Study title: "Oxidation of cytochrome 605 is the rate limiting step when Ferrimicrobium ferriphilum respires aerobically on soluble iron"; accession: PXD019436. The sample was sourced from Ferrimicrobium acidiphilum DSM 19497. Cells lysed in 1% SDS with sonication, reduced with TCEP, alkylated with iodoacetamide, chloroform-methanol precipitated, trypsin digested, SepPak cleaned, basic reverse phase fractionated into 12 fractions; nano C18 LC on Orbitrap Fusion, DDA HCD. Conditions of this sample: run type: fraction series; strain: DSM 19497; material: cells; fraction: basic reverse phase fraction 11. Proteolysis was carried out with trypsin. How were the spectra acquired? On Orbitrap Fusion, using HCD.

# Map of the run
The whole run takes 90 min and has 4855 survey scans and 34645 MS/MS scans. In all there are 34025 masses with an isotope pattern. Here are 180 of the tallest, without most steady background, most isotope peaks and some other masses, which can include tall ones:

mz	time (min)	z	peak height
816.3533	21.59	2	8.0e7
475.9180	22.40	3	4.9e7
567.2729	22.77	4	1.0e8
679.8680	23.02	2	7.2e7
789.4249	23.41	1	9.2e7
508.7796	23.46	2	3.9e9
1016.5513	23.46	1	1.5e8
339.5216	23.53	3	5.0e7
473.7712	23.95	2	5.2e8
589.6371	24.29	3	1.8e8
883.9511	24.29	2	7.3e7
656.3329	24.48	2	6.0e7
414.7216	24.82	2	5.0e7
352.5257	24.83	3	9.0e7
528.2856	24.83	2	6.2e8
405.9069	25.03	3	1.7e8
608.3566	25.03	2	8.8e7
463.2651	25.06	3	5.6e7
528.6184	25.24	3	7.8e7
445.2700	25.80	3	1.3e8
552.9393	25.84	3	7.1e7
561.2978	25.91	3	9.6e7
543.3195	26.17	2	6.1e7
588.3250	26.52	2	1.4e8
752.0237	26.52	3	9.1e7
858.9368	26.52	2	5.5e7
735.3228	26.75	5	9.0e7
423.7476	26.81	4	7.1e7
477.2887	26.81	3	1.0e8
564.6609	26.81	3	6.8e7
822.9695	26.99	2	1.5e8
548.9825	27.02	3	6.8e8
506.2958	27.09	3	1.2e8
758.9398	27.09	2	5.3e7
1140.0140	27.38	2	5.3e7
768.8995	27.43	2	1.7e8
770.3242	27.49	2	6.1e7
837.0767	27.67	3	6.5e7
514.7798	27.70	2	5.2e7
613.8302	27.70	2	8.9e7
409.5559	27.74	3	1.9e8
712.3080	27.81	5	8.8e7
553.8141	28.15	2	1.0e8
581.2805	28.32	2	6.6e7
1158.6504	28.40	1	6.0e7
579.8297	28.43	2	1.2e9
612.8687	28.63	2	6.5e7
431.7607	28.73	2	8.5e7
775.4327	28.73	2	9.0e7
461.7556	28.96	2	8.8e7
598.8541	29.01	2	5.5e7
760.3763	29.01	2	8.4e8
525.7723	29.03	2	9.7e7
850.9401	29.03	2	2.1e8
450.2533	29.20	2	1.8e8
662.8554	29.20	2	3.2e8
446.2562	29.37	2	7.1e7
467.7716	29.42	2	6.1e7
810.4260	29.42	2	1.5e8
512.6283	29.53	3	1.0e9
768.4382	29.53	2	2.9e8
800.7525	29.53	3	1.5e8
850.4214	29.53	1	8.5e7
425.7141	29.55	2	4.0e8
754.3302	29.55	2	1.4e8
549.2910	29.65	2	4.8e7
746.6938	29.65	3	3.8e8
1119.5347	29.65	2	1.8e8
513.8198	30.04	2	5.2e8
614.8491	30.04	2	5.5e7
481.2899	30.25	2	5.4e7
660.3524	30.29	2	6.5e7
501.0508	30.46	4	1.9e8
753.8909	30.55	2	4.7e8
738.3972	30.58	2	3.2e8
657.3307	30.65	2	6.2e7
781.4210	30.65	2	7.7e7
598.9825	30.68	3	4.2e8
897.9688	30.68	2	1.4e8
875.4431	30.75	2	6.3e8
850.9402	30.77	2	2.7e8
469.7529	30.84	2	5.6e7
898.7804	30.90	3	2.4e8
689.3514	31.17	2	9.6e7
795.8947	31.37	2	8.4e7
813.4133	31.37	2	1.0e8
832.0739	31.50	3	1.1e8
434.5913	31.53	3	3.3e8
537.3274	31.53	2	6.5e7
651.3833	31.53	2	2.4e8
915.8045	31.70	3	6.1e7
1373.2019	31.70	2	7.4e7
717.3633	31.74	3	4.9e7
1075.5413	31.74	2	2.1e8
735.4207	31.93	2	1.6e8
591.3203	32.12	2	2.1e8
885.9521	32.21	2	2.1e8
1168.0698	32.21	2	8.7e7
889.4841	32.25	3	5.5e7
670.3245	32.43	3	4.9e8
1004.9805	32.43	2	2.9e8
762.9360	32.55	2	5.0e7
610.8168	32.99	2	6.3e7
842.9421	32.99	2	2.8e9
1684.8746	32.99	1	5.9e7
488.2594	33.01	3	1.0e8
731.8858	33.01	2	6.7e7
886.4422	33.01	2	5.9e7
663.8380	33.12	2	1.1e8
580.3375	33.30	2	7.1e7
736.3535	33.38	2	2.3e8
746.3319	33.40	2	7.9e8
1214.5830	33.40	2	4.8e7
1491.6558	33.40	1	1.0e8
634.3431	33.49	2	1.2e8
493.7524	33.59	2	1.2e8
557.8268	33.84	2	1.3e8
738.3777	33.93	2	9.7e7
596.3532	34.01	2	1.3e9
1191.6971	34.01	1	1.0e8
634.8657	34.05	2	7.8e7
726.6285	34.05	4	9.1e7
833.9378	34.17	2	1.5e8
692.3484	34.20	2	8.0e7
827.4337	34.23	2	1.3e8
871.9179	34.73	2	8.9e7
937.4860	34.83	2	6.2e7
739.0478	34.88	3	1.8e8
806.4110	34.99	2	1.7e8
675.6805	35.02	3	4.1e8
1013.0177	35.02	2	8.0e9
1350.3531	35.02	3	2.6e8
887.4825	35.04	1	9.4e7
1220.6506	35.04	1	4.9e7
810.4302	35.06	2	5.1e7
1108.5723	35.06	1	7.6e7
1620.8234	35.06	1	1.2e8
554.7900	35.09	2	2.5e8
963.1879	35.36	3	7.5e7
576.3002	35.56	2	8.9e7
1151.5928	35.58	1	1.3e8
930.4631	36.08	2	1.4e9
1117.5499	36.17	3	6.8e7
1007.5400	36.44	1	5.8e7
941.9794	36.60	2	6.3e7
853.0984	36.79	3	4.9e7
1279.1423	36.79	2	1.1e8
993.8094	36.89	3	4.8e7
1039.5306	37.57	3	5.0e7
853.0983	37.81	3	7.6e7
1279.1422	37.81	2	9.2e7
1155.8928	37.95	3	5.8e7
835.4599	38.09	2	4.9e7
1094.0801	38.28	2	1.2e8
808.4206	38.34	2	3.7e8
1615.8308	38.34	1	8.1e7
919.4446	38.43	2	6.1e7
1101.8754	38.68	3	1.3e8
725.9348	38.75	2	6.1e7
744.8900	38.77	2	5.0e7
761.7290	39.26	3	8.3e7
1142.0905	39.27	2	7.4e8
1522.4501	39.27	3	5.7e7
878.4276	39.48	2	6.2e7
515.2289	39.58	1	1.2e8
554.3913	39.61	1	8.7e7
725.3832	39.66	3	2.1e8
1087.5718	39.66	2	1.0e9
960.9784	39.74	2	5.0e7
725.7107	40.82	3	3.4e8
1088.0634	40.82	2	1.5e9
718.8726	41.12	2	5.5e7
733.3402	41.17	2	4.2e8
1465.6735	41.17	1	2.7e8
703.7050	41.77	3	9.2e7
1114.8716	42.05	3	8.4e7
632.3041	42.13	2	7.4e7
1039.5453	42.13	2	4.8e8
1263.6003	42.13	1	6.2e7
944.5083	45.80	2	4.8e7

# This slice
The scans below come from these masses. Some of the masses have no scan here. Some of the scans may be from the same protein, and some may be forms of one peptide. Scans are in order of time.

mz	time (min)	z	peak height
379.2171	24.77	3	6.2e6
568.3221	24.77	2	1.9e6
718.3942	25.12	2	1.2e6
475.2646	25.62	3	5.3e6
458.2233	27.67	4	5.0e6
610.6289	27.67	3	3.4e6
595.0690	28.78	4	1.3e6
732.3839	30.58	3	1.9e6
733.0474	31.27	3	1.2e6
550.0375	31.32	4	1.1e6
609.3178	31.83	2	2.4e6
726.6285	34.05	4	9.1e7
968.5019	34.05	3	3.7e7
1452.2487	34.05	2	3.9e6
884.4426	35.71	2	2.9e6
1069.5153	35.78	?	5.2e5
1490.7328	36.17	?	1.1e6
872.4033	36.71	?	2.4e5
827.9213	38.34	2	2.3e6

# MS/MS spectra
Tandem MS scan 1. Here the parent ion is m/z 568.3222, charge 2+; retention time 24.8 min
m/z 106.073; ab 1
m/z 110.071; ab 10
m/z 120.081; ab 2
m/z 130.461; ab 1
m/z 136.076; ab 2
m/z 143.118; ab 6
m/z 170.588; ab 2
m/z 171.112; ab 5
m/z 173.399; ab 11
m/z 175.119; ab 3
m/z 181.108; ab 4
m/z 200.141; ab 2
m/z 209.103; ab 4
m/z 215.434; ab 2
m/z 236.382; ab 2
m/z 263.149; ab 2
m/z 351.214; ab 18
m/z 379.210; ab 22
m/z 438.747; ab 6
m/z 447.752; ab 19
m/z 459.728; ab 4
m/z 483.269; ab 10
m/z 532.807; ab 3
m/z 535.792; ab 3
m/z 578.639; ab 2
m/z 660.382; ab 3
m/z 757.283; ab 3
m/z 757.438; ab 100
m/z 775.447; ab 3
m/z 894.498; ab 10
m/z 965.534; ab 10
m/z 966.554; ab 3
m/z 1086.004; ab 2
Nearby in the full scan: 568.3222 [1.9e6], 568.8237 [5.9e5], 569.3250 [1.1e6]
Candidates:
  AVAHPSIVWR, probability 0.99
Source protein: D-alanyl-D-alanine carboxypeptidase (FEAC_08450, A0A0D8FWD0)
What each peak is: y6 (757.438), b4 (379.210), y7(2+) (447.752), a4 (351.214), H immonium (110.071), y8 (965.534), y8(2+) (483.269), y7 (894.498), y7-H2O(2+) (438.747), a2 (143.118), b2 (171.112), AH internal (209.103), AH-CO internal (181.108), y9(2+) (532.807), y5 (660.382), y1 (175.119), b8 (775.447)

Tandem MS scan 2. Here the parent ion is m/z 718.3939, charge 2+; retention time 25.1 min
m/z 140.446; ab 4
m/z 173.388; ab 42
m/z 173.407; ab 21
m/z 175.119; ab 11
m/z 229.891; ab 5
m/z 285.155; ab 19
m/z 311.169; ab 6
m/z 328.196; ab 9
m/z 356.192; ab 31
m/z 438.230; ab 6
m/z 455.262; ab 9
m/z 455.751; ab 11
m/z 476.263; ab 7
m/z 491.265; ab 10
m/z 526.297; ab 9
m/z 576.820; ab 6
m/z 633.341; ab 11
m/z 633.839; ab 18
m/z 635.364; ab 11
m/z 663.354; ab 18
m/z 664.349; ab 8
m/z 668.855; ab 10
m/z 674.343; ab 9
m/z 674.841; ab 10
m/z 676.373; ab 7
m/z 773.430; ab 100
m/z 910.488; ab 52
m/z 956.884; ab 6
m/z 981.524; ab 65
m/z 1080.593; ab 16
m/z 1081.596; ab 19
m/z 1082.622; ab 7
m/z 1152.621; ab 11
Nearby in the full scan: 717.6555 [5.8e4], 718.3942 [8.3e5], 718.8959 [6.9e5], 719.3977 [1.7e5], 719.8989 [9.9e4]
Candidates:
  VANAVAHPSIVW[Oxidation]R, probability 0.70
  none of these, probability 0.30
Source protein: D-alanyl-D-alanine carboxypeptidase (FEAC_08450, A0A0D8FWD0), if the peptide is right
What each peak is: y6 (773.430), y8 (981.524), y7 (910.488), b4 (356.192), y9 13C (1081.596), b3 (285.155), b7 (663.354), y9 (1080.593), a7 (635.364), y11(2+) (633.341), y7(2+) (455.751), y1 (175.119), y12(2+) (668.855), y8(2+) (491.265), a4 (328.196), b6 (526.297), b5 (455.262), y3 (476.263), y5 (676.373), b5-NH3 (438.230)

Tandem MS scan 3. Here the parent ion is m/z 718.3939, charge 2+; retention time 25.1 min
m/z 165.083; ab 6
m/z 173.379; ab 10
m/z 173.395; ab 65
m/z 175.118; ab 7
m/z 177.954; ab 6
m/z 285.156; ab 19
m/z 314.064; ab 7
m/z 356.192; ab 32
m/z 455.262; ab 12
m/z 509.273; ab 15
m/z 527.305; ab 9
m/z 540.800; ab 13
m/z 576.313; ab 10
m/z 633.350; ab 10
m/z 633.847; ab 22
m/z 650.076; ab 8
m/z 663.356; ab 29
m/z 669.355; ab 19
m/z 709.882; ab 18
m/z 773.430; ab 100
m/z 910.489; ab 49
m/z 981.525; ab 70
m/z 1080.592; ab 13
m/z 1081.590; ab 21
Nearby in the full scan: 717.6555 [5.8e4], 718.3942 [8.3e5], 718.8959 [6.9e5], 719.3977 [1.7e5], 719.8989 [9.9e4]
Candidates:
  VANAVAHPSIVW[Oxidation]R, probability 0.60
  VANAVAHP[Oxidation]SIVWR, probability 0.10
  none of these, probability 0.30
The peaks do not settle the modification site.
Source protein: D-alanyl-D-alanine carboxypeptidase (FEAC_08450, A0A0D8FWD0), if the peptide is right
What each peak is under the best match: y6 (773.430), y8 (981.525), y7 (910.489), b4 (356.192), b7 (663.356), b3 (285.156), p-NH3(2+) (709.882), b6-NH3 (509.273), y9(2+) (540.800), y9 (1080.592), b5 (455.262), y10(2+) (576.313), y1 (175.118)

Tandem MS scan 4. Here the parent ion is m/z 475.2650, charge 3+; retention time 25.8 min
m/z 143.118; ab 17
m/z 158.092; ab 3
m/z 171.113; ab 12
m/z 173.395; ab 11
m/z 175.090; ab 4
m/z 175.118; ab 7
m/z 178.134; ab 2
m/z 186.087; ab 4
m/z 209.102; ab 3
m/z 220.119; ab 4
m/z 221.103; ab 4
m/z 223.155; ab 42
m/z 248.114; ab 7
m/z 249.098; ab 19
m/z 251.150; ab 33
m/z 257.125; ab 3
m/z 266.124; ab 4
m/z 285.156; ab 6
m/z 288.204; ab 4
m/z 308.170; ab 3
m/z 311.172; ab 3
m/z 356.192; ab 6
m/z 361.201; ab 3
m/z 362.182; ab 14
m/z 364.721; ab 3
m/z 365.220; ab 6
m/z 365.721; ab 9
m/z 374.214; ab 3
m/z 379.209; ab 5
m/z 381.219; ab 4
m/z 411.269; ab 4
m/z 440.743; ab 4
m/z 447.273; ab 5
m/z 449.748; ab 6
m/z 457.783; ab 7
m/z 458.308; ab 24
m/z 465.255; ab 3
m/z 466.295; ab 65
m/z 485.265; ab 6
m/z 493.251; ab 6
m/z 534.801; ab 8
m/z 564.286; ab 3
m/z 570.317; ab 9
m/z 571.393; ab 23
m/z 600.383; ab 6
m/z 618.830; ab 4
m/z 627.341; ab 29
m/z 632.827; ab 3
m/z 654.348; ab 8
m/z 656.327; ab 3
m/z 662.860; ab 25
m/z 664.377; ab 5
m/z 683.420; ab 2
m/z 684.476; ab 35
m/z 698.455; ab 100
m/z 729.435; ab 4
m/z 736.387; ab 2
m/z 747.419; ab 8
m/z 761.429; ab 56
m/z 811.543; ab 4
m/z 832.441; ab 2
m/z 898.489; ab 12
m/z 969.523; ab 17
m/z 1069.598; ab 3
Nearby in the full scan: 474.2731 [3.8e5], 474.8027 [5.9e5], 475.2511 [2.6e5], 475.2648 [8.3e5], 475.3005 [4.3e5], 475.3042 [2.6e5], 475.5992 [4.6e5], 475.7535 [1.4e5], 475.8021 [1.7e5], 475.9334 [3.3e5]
Candidates:
  VANAVAHPSIVW[Trp->Kynurenin]R, probability 0.65
  none of these, probability 0.35
Source protein: D-alanyl-D-alanine carboxypeptidase (FEAC_08450, A0A0D8FWD0), if the peptide is right
What each peak is: y6 (761.429), y11(2+) (627.341), y12(2+) (662.860), a2 (143.118), y8 (969.523), y7 (898.489), b2 (171.113), y10(2+) (570.317), y9(2+) (534.801), y12-NH3(2+) (654.348), y1 (175.118), b4 (356.192), b3 (285.156), y7(2+) (449.748), y8(2+) (485.265), AVAH internal (379.209), y5 (664.377), y11-NH3(2+) (618.830), y6(2+) (381.219), y7-H2O(2+) (440.743), ANA internal (257.125), y1-NH3 (158.092), VAH internal (308.170)

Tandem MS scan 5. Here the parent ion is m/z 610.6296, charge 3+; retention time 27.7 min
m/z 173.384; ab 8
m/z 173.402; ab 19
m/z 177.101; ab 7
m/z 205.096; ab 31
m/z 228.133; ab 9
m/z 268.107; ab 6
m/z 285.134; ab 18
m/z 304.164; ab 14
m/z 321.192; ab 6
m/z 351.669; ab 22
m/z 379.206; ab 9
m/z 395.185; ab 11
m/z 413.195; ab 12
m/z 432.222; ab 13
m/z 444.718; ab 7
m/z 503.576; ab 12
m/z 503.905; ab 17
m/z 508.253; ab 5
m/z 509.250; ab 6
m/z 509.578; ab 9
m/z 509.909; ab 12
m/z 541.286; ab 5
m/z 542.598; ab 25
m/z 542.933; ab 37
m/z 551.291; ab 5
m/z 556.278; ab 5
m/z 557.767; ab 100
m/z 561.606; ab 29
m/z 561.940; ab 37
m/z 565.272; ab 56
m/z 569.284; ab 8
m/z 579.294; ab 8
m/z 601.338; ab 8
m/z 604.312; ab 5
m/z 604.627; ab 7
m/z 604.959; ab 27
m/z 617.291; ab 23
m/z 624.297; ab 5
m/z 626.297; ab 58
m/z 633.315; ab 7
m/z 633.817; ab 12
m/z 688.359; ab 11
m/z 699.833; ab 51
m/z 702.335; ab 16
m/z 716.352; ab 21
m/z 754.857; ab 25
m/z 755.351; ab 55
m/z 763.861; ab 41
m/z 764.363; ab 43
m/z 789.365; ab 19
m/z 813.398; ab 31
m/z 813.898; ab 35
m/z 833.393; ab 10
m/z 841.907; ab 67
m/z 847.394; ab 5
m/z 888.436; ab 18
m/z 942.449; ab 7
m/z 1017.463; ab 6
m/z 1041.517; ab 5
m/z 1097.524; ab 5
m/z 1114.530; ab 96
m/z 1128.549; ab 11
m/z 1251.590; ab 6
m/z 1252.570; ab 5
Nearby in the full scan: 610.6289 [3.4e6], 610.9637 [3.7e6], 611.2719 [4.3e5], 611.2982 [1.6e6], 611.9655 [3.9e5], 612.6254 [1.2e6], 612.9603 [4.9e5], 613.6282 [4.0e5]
Candidates:
  FGVQFHPEVSHGEFGR, probability 0.99
Source protein: GMP synthase [glutamine-hydrolyzing] (guaA, A0A0D8FXT2)
What each peak is: y10(2+) (557.767), y10 (1114.530), y15(2+) (841.907), y11(2+) (626.297), y5 (565.272), y13-NH3(2+) (755.351), y12(2+) (699.833), y13(2+) 13C (764.363), y13(2+) (763.861), y14(3+) 13C (542.933), y15(3+) 13C (561.940), b7 (813.398), b2 (205.096), y15(3+) (561.606), p-NH3(3+) (604.959), y14(3+) (542.598), y13-H2O(2+) (754.857), y11-H2O(2+) (617.291), y6(2+) (351.669), b6 (716.352), y7 (789.365), FH internal (285.134), y8 (888.436), y6 (702.335), b3 (304.164), b4 (432.222), y13(3+) 13C (509.909), QFH internal (413.195), b10 (1128.549), a6 (688.359), y7(2+) (395.185), y15-NH3(2+) (833.393), y13(3+) (509.578), VQ internal (228.133), y3 (379.206), b5 (579.294), b11(2+) (633.315), a2 (177.101), p-H2O(3+) (604.627), y8(2+) (444.718), b8 (942.449), y9(2+) (509.250), y9 (1017.463), y11 (1251.590), b9 (1041.517), y4 (508.253), b11-H2O(2+) (624.297)

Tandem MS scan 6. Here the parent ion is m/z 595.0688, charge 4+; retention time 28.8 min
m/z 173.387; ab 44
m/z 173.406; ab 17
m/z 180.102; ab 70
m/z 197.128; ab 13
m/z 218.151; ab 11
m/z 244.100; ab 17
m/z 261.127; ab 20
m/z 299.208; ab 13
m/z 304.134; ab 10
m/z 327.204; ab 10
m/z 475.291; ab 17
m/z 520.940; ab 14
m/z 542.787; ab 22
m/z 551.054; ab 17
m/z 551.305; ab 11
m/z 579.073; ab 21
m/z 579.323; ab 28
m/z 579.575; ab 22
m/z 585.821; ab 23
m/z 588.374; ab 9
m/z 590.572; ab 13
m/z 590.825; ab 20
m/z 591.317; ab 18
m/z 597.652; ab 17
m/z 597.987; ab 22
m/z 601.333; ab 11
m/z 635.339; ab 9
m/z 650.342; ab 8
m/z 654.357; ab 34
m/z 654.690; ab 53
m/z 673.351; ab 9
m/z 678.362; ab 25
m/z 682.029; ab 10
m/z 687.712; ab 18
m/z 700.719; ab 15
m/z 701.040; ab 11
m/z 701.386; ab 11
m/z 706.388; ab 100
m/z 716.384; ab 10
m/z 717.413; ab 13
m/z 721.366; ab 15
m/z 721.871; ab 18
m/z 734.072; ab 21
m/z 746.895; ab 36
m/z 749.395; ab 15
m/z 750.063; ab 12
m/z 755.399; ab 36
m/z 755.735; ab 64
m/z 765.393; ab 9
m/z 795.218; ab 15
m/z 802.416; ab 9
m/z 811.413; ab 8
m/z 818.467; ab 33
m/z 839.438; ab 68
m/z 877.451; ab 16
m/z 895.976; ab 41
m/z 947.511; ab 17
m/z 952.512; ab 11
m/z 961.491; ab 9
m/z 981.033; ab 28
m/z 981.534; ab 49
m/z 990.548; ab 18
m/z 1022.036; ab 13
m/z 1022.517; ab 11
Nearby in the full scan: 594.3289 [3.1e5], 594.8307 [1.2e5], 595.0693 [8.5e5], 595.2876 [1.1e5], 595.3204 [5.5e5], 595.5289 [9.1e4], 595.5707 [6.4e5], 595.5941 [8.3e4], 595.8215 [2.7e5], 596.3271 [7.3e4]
Candidates:
  IM[Oxidation]GVGLLGQHGTIHETEIASVAK, probability 0.99
Source protein: D-alanyl-D-alanine carboxypeptidase (FEAC_08450, A0A0D8FWD0)
What each peak is: y21(3+) (706.388), y16(2+) (839.438), y22(3+) 13C (755.735), y19(3+) 13C (654.690), y19(2+) 13C (981.534), y17(2+) (895.976), y22(3+) (755.399), y14(2+) (746.895), y19(3+) (654.357), y8 (818.467), p-CH4SO(4+) 13C (579.323), y19(2+) (981.033), y13(2+) (678.362), p-CH4SO(4+) 13C2 (579.575), y10(2+) (542.787), y17(3+) 13C (597.987), p-CH4SO(4+) (579.073), p-H2O(4+) 13C (590.825), b2 (261.127), y9 (947.511), y5 (475.291), y17(3+) (597.652), y7 (717.413), y3-H2O (299.208), p-H2O(4+) (590.572), b2-CH4SO (197.128), b20-H2O(2+) (1022.036), b20-NH3(2+) (1022.517), y2 (218.151), y18(2+) (952.512), GVGL internal (327.204), M[Oxidation]GV internal (304.134), y15-NH3(2+) (802.416), y6 (588.374)

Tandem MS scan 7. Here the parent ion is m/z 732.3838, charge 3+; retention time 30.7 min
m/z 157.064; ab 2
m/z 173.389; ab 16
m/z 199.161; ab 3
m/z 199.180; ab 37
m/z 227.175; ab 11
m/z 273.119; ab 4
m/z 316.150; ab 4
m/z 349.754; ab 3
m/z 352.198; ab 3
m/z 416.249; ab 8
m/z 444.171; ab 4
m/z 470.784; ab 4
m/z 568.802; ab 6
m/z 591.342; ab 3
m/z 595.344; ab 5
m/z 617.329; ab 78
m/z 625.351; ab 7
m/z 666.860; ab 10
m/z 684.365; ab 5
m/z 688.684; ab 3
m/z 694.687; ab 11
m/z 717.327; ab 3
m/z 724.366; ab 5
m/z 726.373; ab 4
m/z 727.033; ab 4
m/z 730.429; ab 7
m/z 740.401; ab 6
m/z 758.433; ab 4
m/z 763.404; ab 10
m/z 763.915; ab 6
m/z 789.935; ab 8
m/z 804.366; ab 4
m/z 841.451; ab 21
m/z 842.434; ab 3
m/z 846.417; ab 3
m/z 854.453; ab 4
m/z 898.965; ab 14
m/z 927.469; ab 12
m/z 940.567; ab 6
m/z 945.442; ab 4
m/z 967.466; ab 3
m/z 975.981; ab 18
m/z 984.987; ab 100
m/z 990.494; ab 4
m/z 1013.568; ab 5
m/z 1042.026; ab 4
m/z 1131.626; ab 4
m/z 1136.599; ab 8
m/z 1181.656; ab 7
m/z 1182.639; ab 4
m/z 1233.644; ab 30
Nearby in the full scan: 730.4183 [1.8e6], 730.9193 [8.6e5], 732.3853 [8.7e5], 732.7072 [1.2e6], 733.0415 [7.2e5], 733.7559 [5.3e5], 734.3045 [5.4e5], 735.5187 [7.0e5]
Candidates: no confident match

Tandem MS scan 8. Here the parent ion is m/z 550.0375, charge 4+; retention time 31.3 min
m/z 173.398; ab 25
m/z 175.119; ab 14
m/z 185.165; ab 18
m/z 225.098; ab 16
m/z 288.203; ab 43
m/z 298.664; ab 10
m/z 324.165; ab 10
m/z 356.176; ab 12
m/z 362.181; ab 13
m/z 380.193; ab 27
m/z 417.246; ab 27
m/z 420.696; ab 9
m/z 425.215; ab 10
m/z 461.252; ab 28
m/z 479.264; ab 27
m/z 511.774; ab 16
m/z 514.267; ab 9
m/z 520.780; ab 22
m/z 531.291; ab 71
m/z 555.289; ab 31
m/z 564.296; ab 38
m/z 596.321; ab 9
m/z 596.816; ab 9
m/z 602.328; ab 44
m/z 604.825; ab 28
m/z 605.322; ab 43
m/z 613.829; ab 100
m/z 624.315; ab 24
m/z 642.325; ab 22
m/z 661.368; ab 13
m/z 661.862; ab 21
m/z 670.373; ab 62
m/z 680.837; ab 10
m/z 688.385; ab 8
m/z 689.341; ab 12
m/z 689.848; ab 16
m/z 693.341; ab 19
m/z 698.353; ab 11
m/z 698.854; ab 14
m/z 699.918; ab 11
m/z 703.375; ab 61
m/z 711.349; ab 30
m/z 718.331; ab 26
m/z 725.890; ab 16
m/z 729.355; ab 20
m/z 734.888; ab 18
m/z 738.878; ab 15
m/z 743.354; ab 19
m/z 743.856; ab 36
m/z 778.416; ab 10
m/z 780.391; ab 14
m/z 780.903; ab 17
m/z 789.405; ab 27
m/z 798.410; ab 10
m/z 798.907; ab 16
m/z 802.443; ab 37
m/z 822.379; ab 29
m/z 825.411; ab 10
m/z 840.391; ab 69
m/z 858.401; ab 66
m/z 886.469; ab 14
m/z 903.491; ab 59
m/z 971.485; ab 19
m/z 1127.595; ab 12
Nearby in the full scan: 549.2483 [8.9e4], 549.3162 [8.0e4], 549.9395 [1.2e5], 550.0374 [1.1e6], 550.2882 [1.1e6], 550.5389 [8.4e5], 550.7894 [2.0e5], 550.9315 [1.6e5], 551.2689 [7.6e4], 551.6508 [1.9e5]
Candidates:
  ELHVYSEIVSHTVTANELR, probability 0.99
Source protein: GMP synthase [glutamine-hydrolyzing] (guaA, A0A0D8FXT2)
What each peak is: y11(2+) (613.829), y4 (531.291), b7-H2O (840.391), b7 (858.401), y12(2+) (670.373), y6 (703.375), y8 (903.491), y5 (602.328), y2 (288.203), y11-NH3(2+) (605.322), y10(2+) (564.296), y7 (802.443), y10-H2O(2+) (555.289), b6-H2O (711.349), y11-H2O(2+) (604.825), b4-H2O (461.252), b3 (380.193), b4 (479.264), y3 (417.246), b14-H2O(2+) (789.405), b5-H2O (624.315), y9(2+) (520.780), b5 (642.325), y12-NH3(2+) (661.862), b6 (729.355), b8 (971.485), y13(2+) (734.888), b14(2+) 13C (798.907), y13-H2O(2+) (725.890), y9-H2O(2+) (511.774), b12-H2O(2+) 13C (689.848), SH internal (225.098), b13-H2O(2+) (738.878), b12(2+) 13C (698.854), y1 (175.119), y8-NH3 (886.469), b3-H2O (362.181), y12-H2O(2+) (661.368), b12-H2O(2+) (689.341), b6-H2O(2+) (356.176), b12(2+) (698.353), VSHT internal (425.215), y14(2+) (778.416), VSH internal (324.165), b14(2+) (798.410), b7-H2O(2+) (420.696), y4-NH3 (514.267)

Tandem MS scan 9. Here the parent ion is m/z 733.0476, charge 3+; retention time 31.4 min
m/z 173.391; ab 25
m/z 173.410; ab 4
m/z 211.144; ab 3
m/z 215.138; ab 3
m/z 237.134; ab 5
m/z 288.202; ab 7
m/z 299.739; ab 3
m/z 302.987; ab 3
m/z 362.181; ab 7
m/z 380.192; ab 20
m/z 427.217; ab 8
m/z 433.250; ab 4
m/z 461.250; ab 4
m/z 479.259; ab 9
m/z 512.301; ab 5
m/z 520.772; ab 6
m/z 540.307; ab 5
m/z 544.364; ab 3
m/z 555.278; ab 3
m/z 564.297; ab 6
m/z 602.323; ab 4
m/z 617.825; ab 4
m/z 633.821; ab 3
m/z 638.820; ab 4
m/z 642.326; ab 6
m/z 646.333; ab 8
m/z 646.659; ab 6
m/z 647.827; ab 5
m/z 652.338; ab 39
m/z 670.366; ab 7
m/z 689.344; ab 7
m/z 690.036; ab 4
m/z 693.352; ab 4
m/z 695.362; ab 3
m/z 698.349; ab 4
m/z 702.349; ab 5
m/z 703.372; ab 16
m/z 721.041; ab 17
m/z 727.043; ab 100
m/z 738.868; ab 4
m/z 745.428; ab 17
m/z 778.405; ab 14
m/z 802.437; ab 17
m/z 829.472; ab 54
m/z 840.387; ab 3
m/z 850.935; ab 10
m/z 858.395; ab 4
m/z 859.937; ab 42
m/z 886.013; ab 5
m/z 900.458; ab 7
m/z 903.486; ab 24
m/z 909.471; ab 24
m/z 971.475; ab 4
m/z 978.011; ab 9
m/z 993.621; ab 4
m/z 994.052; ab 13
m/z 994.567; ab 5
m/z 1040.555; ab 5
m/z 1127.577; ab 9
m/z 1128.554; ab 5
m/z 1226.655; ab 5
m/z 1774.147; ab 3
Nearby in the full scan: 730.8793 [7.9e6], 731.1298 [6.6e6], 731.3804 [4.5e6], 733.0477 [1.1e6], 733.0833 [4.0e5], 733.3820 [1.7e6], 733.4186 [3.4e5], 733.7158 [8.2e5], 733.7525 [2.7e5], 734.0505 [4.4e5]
The same neutral mass as scan 8, at another charge and at about the same time. The peaks in common include that scan's y5, y6, y7, y8, y9(2+), y10(2+), y12(2+) and y14(2+).
Candidates:
  ELHVYSEIVSHTVTANELR, probability 0.99
Source protein: GMP synthase [glutamine-hydrolyzing] (guaA, A0A0D8FXT2)
What each peak is: p-H2O(3+) (727.043), y15(2+) (859.937), y17(3+) (652.338), y16(2+) (909.471), y8 (903.486), b3 (380.192), y7 (802.437), y6 (703.372), y14(2+) (778.405), y15-H2O(2+) (850.935), y17(2+) (978.011), b4 (479.259), y10 (1127.577), y12(2+) (670.366), y16-H2O(2+) (900.458), b3-H2O (362.181), b12-H2O(2+) (689.344), y2 (288.202), y10(2+) (564.297), b5 (642.326), y9(2+) (520.772), y9 (1040.555), b11(2+) (647.827), HV internal (237.134), y11 (1226.655), b12(2+) (698.349), b11-H2O(2+) (638.820), b13-H2O(2+) (738.868), b8 (971.475), b4-H2O (461.250), b7 (858.395), y5 (602.323), a2 (215.138), y10-H2O(2+) (555.278), b7-H2O (840.387)

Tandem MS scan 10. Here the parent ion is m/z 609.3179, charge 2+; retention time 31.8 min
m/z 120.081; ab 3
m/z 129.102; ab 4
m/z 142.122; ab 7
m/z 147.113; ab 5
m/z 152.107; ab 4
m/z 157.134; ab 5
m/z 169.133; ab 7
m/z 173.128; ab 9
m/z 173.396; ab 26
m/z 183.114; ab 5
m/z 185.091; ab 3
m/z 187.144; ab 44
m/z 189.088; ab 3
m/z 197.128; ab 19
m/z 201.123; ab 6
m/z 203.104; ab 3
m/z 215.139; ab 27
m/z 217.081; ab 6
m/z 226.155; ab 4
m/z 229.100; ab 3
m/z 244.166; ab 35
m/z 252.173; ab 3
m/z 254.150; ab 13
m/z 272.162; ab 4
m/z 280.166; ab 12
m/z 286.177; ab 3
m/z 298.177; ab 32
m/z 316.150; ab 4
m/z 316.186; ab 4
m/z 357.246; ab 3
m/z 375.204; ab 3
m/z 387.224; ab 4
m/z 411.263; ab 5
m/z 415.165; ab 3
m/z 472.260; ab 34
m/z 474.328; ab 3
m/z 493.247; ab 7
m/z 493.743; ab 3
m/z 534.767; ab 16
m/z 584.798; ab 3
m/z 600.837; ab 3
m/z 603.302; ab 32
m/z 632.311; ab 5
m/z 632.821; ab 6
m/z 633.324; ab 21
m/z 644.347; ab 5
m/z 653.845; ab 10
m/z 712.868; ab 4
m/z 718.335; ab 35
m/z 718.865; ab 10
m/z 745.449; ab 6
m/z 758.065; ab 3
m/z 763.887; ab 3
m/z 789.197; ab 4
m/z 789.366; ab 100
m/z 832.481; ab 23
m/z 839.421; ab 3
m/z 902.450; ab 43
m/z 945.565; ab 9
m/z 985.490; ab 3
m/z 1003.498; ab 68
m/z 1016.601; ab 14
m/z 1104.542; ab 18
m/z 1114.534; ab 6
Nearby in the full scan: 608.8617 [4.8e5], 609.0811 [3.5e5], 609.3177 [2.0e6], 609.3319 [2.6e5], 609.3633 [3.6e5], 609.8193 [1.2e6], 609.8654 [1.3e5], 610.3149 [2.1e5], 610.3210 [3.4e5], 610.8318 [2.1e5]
Candidates:
  LTTLADMPMPK, probability 0.99
Source protein: Protease HtpX homolog (htpX, A0A0D8FRW7)
What each peak is: y7 (789.366), y9 (1003.498), a2 (187.144), y8 (902.450), y2 (244.166), y6 (718.335), y4 (472.260), y5 (603.302), b3-H2O (298.177), b2 (215.139), b2-H2O (197.128), y10 (1104.542), y9-H2O(2+) (493.247), b4-H2O (411.263), y1 (147.113), y2-H2O (226.155), y1-H2O (129.102), b3 (316.186), TTLA internal (387.224), TLA internal (286.177), TT-H2O internal (185.091), ADMP internal (415.165), y9-H2O (985.490), y3 (375.204), TT internal (203.104), y9-NH3(2+) (493.743), MP internal (229.100)
Probably mixed in: VTAISGDVLTLK [z=2] - b2 (201.123), b3 (272.162), y4 (474.328), y7 (745.449), y8 (832.481), y9 (945.565), y10 (1016.601)

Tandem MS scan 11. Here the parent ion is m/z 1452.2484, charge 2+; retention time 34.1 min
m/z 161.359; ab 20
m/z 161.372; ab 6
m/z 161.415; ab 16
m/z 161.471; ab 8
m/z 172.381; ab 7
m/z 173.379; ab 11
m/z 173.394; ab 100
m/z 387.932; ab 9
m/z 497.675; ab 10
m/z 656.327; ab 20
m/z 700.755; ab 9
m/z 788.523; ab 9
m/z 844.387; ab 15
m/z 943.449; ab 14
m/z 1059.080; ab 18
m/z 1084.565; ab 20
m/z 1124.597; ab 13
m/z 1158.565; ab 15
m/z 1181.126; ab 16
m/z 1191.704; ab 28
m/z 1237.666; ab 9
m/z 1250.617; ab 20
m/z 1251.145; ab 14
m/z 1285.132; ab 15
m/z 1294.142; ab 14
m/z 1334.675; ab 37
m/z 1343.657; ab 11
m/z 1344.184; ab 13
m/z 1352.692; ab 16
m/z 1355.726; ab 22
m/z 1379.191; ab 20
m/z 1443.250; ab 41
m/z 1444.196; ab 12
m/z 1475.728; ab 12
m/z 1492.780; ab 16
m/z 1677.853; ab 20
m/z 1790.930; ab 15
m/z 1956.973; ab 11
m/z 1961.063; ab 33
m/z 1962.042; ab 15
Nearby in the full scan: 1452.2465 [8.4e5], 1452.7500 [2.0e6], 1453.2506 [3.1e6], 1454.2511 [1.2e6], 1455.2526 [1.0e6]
Candidates:
  AEAAAEIMGVGLLGQHGTIHETEIASVAK, probability 0.99
Source protein: D-alanyl-D-alanine carboxypeptidase (FEAC_08450, A0A0D8FWD0)
What each peak is: p-H2O(2+) (1443.250), b27-H2O(2+) (1334.675), y19 (1961.063), y13 (1355.726), y10 (1084.565), b28(2+) (1379.191), b7 (656.327), b25(2+) (1250.617), y16 (1677.853), y21(2+) (1059.080), y14 (1492.780), y23(2+) (1181.126), y17 (1790.930), b26-H2O(2+) (1285.132), b9 (844.387), b23(2+) (1158.565), b10 (943.449), b26(2+) (1294.142), y22(2+) (1124.597), y14-NH3 (1475.728), b20 (1956.973), b27(2+) (1343.657)

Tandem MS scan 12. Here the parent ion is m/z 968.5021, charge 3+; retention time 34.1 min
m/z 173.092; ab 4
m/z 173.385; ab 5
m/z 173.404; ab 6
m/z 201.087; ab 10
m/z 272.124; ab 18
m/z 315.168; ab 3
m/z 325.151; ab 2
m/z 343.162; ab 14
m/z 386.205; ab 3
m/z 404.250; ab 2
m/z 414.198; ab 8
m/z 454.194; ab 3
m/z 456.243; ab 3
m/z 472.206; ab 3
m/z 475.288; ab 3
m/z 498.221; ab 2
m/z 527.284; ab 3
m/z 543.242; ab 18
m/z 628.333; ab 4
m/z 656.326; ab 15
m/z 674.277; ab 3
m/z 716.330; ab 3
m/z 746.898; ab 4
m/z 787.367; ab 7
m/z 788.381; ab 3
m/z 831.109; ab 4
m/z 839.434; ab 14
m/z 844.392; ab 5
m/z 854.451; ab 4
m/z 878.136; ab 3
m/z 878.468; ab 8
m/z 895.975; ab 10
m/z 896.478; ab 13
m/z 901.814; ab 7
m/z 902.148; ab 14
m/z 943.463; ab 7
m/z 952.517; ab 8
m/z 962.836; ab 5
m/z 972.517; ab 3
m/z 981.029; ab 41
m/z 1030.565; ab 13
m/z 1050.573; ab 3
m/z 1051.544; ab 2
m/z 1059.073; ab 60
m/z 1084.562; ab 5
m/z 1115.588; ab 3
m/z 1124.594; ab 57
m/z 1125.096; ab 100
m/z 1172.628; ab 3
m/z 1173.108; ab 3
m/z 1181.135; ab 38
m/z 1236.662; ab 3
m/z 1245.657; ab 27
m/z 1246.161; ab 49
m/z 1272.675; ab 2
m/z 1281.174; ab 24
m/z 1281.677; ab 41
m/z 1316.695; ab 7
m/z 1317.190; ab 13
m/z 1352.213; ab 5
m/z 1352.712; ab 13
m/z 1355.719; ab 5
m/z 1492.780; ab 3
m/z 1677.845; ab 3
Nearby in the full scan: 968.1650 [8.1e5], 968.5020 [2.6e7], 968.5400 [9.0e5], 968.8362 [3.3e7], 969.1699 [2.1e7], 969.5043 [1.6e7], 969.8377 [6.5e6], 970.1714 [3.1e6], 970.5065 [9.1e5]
The same neutral mass as scan 11, at another charge and at about the same time. Shared peaks include that scan's b10, y10, y13, y14, y16, y21(2+), y22(2+) and y23(2+).
Candidates:
  AEAAAEIMGVGLLGQHGTIHETEIASVAK, probability 0.99
Source protein: D-alanyl-D-alanine carboxypeptidase (FEAC_08450, A0A0D8FWD0)
What each peak is: y22(2+) 13C (1125.096), y21(2+) (1059.073), y22(2+) (1124.594), y24(2+) 13C (1246.161), y19(2+) (981.029), y12-NH3 (1281.677), y23(2+) (1181.135), y24(2+) (1245.657), y25(2+) (1281.174), b6 (543.242), b3 (272.124), b7 (656.326), y16(2+) (839.434), y27(3+) 13C (902.148), b4 (343.162), y17(2+) 13C (896.478), y27(2+) 13C (1352.712), y26(2+) 13C (1317.190), y20(2+) (1030.565), b2 (201.087), y17(2+) (895.975), y26(3+) 13C (878.468), b5 (414.198), y18(2+) (952.517), y27(3+) (901.814), y26(2+) (1316.695), b8 (787.367), b10 (943.463), y13 (1355.719), y27(2+) (1352.213), y10 (1084.562), p-NH3(3+) (962.836), b9 (844.392), a2 (173.092), a7 (628.333), y14(2+) (746.898), y26(3+) (878.136), y22-H2O(2+) (1115.588), a4 (315.168), y19-NH3(2+) (972.517), y24-H2O(2+) (1236.662), y23-NH3(2+) (1172.628), y5 (475.288), y14 (1492.780), a5 (386.205), y16 (1677.845), b4-H2O (325.151), y4 (404.250)

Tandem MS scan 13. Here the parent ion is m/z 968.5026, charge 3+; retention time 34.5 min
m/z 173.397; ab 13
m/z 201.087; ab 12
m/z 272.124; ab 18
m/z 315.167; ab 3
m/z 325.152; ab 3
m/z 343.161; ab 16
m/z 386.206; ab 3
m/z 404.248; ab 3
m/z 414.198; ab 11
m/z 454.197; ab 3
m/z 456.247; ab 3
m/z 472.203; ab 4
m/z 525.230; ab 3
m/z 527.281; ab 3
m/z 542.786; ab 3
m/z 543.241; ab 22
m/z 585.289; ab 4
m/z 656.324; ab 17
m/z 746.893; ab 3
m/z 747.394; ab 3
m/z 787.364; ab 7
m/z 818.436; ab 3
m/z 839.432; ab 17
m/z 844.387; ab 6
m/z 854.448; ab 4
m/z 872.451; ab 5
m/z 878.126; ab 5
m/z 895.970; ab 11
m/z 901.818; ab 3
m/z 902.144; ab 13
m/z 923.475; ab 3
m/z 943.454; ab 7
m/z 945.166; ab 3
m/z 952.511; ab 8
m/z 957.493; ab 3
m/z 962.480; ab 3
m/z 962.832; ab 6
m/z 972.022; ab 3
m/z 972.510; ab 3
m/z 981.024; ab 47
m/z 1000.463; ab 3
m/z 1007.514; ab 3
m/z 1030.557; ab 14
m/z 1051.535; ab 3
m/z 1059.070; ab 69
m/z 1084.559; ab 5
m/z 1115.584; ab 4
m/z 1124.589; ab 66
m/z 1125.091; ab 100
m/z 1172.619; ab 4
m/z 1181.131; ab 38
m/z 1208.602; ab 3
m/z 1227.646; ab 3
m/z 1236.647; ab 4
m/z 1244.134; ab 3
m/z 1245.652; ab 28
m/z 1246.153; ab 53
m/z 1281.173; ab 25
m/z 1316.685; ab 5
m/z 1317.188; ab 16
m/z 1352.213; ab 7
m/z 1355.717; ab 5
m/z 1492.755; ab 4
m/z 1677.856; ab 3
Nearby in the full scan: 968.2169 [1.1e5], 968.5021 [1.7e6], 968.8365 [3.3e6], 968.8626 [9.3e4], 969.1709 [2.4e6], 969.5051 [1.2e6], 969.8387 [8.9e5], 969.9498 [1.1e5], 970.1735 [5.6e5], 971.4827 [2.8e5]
Same precursor as scan 12 and at about the same time. Recurring here: that scan's y21(2+), y22(2+), y23(2+), y24(2+), y25(2+), y26(2+), y26(3+) and y27(2+).
Candidates:
  AEAAAEIMGVGLLGQHGTIHETEIASVAK, probability 0.99
Source protein: D-alanyl-D-alanine carboxypeptidase (FEAC_08450, A0A0D8FWD0)
What each peak is: y22(2+) 13C (1125.091), y21(2+) (1059.070), y22(2+) (1124.589), y24(2+) 13C (1246.153), y19(2+) (981.024), y23(2+) (1181.131), y24(2+) (1245.652), y25(2+) (1281.173), b6 (543.241), b3 (272.124), b7 (656.324), y16(2+) (839.432), b4 (343.161), y26(2+) 13C (1317.188), y20(2+) (1030.557), b2 (201.087), b5 (414.198), y17(2+) (895.970), y18(2+) (952.511), y27(2+) (1352.213), b10 (943.454), b8 (787.364), b9 (844.387), p-NH3(3+) (962.832), y26(2+) (1316.685), y10 (1084.559), y13 (1355.717), y26(3+) (878.126), y24-H2O(2+) (1236.647), y22-H2O(2+) (1115.584), y23-NH3(2+) (1172.619), y14(2+) 13C (747.394), a4 (315.167), y16 (1677.856), b6-H2O (525.230), y4 (404.248), a5 (386.206), y14(2+) (746.893), y19-H2O(2+) (972.022), y19-NH3(2+) (972.510), b4-H2O (325.152), y10(2+) (542.786)

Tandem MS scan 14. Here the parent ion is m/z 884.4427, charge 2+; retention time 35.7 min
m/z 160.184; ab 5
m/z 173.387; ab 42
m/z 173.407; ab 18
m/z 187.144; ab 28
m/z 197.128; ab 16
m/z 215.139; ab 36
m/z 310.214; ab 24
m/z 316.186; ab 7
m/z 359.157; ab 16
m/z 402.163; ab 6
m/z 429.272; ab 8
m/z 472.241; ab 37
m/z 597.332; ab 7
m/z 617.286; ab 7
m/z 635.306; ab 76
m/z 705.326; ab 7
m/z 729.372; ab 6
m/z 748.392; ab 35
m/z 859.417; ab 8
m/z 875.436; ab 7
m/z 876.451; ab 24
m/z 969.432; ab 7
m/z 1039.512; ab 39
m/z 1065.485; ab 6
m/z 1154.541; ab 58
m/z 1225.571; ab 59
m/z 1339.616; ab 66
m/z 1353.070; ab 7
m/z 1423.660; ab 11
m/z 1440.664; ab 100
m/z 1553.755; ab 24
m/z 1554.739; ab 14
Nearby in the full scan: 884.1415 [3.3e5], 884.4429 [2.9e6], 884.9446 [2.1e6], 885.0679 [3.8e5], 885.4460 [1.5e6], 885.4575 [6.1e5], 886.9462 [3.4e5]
Candidates:
  LTITNADYQIYLN[Ammonia-loss]DK, probability 0.75
  none of these, probability 0.25
Source protein: D-alanyl-D-alanine carboxypeptidase (FEAC_08450, A0A0D8FWD0), if the peptide is right
What each peak is: y12 (1440.664), y5 (635.306), y11 (1339.616), y10 (1225.571), y9 (1154.541), y8 (1039.512), y4 (472.241), b2 (215.139), y6 (748.392), a2 (187.144), b3-H2O (310.214), y13 (1553.755), y7 (876.451), y3 (359.157), b2-H2O (197.128), y12-NH3 (1423.660), y7-NH3 (859.417), b4 (429.272), p-H2O(2+) (875.436), b6-NH3 (597.332), TIT internal (316.186), y5-H2O (617.286), TNAD internal (402.163), b7 (729.372)

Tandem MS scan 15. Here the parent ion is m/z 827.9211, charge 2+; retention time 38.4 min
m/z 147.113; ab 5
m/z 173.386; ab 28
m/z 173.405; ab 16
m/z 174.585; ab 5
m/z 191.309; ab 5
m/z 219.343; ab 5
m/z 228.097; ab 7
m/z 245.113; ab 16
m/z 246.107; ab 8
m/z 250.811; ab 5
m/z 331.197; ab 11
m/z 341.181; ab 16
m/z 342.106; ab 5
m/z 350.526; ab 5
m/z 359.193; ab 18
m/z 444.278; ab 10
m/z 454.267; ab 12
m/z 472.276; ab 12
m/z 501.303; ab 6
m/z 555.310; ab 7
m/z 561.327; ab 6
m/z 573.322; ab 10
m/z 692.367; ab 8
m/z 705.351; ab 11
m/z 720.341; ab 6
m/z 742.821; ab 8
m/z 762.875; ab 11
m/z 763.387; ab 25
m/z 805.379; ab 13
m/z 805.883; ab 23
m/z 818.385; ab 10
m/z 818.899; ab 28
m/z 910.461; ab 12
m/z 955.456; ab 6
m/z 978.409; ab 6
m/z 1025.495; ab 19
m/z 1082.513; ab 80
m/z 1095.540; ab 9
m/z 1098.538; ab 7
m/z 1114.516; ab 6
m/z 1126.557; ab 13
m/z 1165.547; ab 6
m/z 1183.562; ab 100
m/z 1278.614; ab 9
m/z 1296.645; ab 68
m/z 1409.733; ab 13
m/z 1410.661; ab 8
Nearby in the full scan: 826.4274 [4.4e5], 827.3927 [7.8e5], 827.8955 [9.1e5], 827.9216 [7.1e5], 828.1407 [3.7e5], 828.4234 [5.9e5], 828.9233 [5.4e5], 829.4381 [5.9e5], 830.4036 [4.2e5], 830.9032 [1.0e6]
Candidates:
  TGSILTGN[Deamidated]FAMATQ[Deamidated]IK, probability 0.99
Source protein: D-alanyl-D-alanine carboxypeptidase (FEAC_08450, A0A0D8FWD0)
What each peak is: y11 (1183.562), y10 (1082.513), y12 (1296.645), y7 (763.387), y9 (1025.495), b4 (359.193), b4-H2O (341.181), y13 (1409.733), y8 (910.461), b5 (472.276), b5-H2O (454.267), a4 (331.197), b6 (573.322), a5 (444.278), b3 (246.107), y6 (692.367), b6-H2O (555.310), b3-H2O (228.097), b12 (1165.547), y5 (561.327), y1 (147.113)

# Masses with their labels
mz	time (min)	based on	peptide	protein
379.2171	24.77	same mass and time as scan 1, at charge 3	AVAHPSIVWR	D-alanyl-D-alanine carboxypeptidase (A0A0D8FWD0)
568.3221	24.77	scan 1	AVAHPSIVWR	D-alanyl-D-alanine carboxypeptidase (A0A0D8FWD0)
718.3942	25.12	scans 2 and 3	VANAVAHPSIVW[Oxidation]R (uncertain)	D-alanyl-D-alanine carboxypeptidase (A0A0D8FWD0), if the peptide is right
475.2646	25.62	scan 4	VANAVAHPSIVW[Trp->Kynurenin]R (uncertain)	D-alanyl-D-alanine carboxypeptidase (A0A0D8FWD0), if the peptide is right
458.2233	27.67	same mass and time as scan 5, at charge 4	FGVQFHPEVSHGEFGR	guaA
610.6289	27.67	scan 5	FGVQFHPEVSHGEFGR	guaA
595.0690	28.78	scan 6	IM[Oxidation]GVGLLGQHGTIHETEIASVAK	D-alanyl-D-alanine carboxypeptidase (A0A0D8FWD0)
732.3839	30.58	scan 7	not assigned	-
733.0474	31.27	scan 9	ELHVYSEIVSHTVTANELR	guaA
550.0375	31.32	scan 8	ELHVYSEIVSHTVTANELR	guaA
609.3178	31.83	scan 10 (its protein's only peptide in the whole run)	LTTLADMPMPK	htpX (rests on one peptide)
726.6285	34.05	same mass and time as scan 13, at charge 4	AEAAAEIMGVGLLGQHGTIHETEIASVAK	D-alanyl-D-alanine carboxypeptidase (A0A0D8FWD0)
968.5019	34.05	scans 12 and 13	AEAAAEIMGVGLLGQHGTIHETEIASVAK	D-alanyl-D-alanine carboxypeptidase (A0A0D8FWD0)
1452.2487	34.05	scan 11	AEAAAEIMGVGLLGQHGTIHETEIASVAK	D-alanyl-D-alanine carboxypeptidase (A0A0D8FWD0)
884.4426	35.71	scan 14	LTITNADYQIYLN[Ammonia-loss]DK (uncertain)	D-alanyl-D-alanine carboxypeptidase (A0A0D8FWD0), if the peptide is right
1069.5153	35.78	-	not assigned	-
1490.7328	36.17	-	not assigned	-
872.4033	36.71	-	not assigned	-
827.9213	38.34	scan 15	TGSILTGN[Deamidated]FAMATQ[Deamidated]IK	D-alanyl-D-alanine carboxypeptidase (A0A0D8FWD0)

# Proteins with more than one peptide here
- Scans 1, 6, 11, 12, 13 and 15: 4 peptides of D-alanyl-D-alanine carboxypeptidase (FEAC_08450, A0A0D8FWD0). These scans cover residues 80-108, 273-288 and 408-417 of its 421 residues. Scans 2, 3, 4 and 14 may belong here too.
- Scans 5, 8 and 9: 2 peptides of GMP synthase [glutamine-hydrolyzing] (guaA, A0A0D8FXT2). These scans cover residues 28-46 and 168-183 of its 515 residues.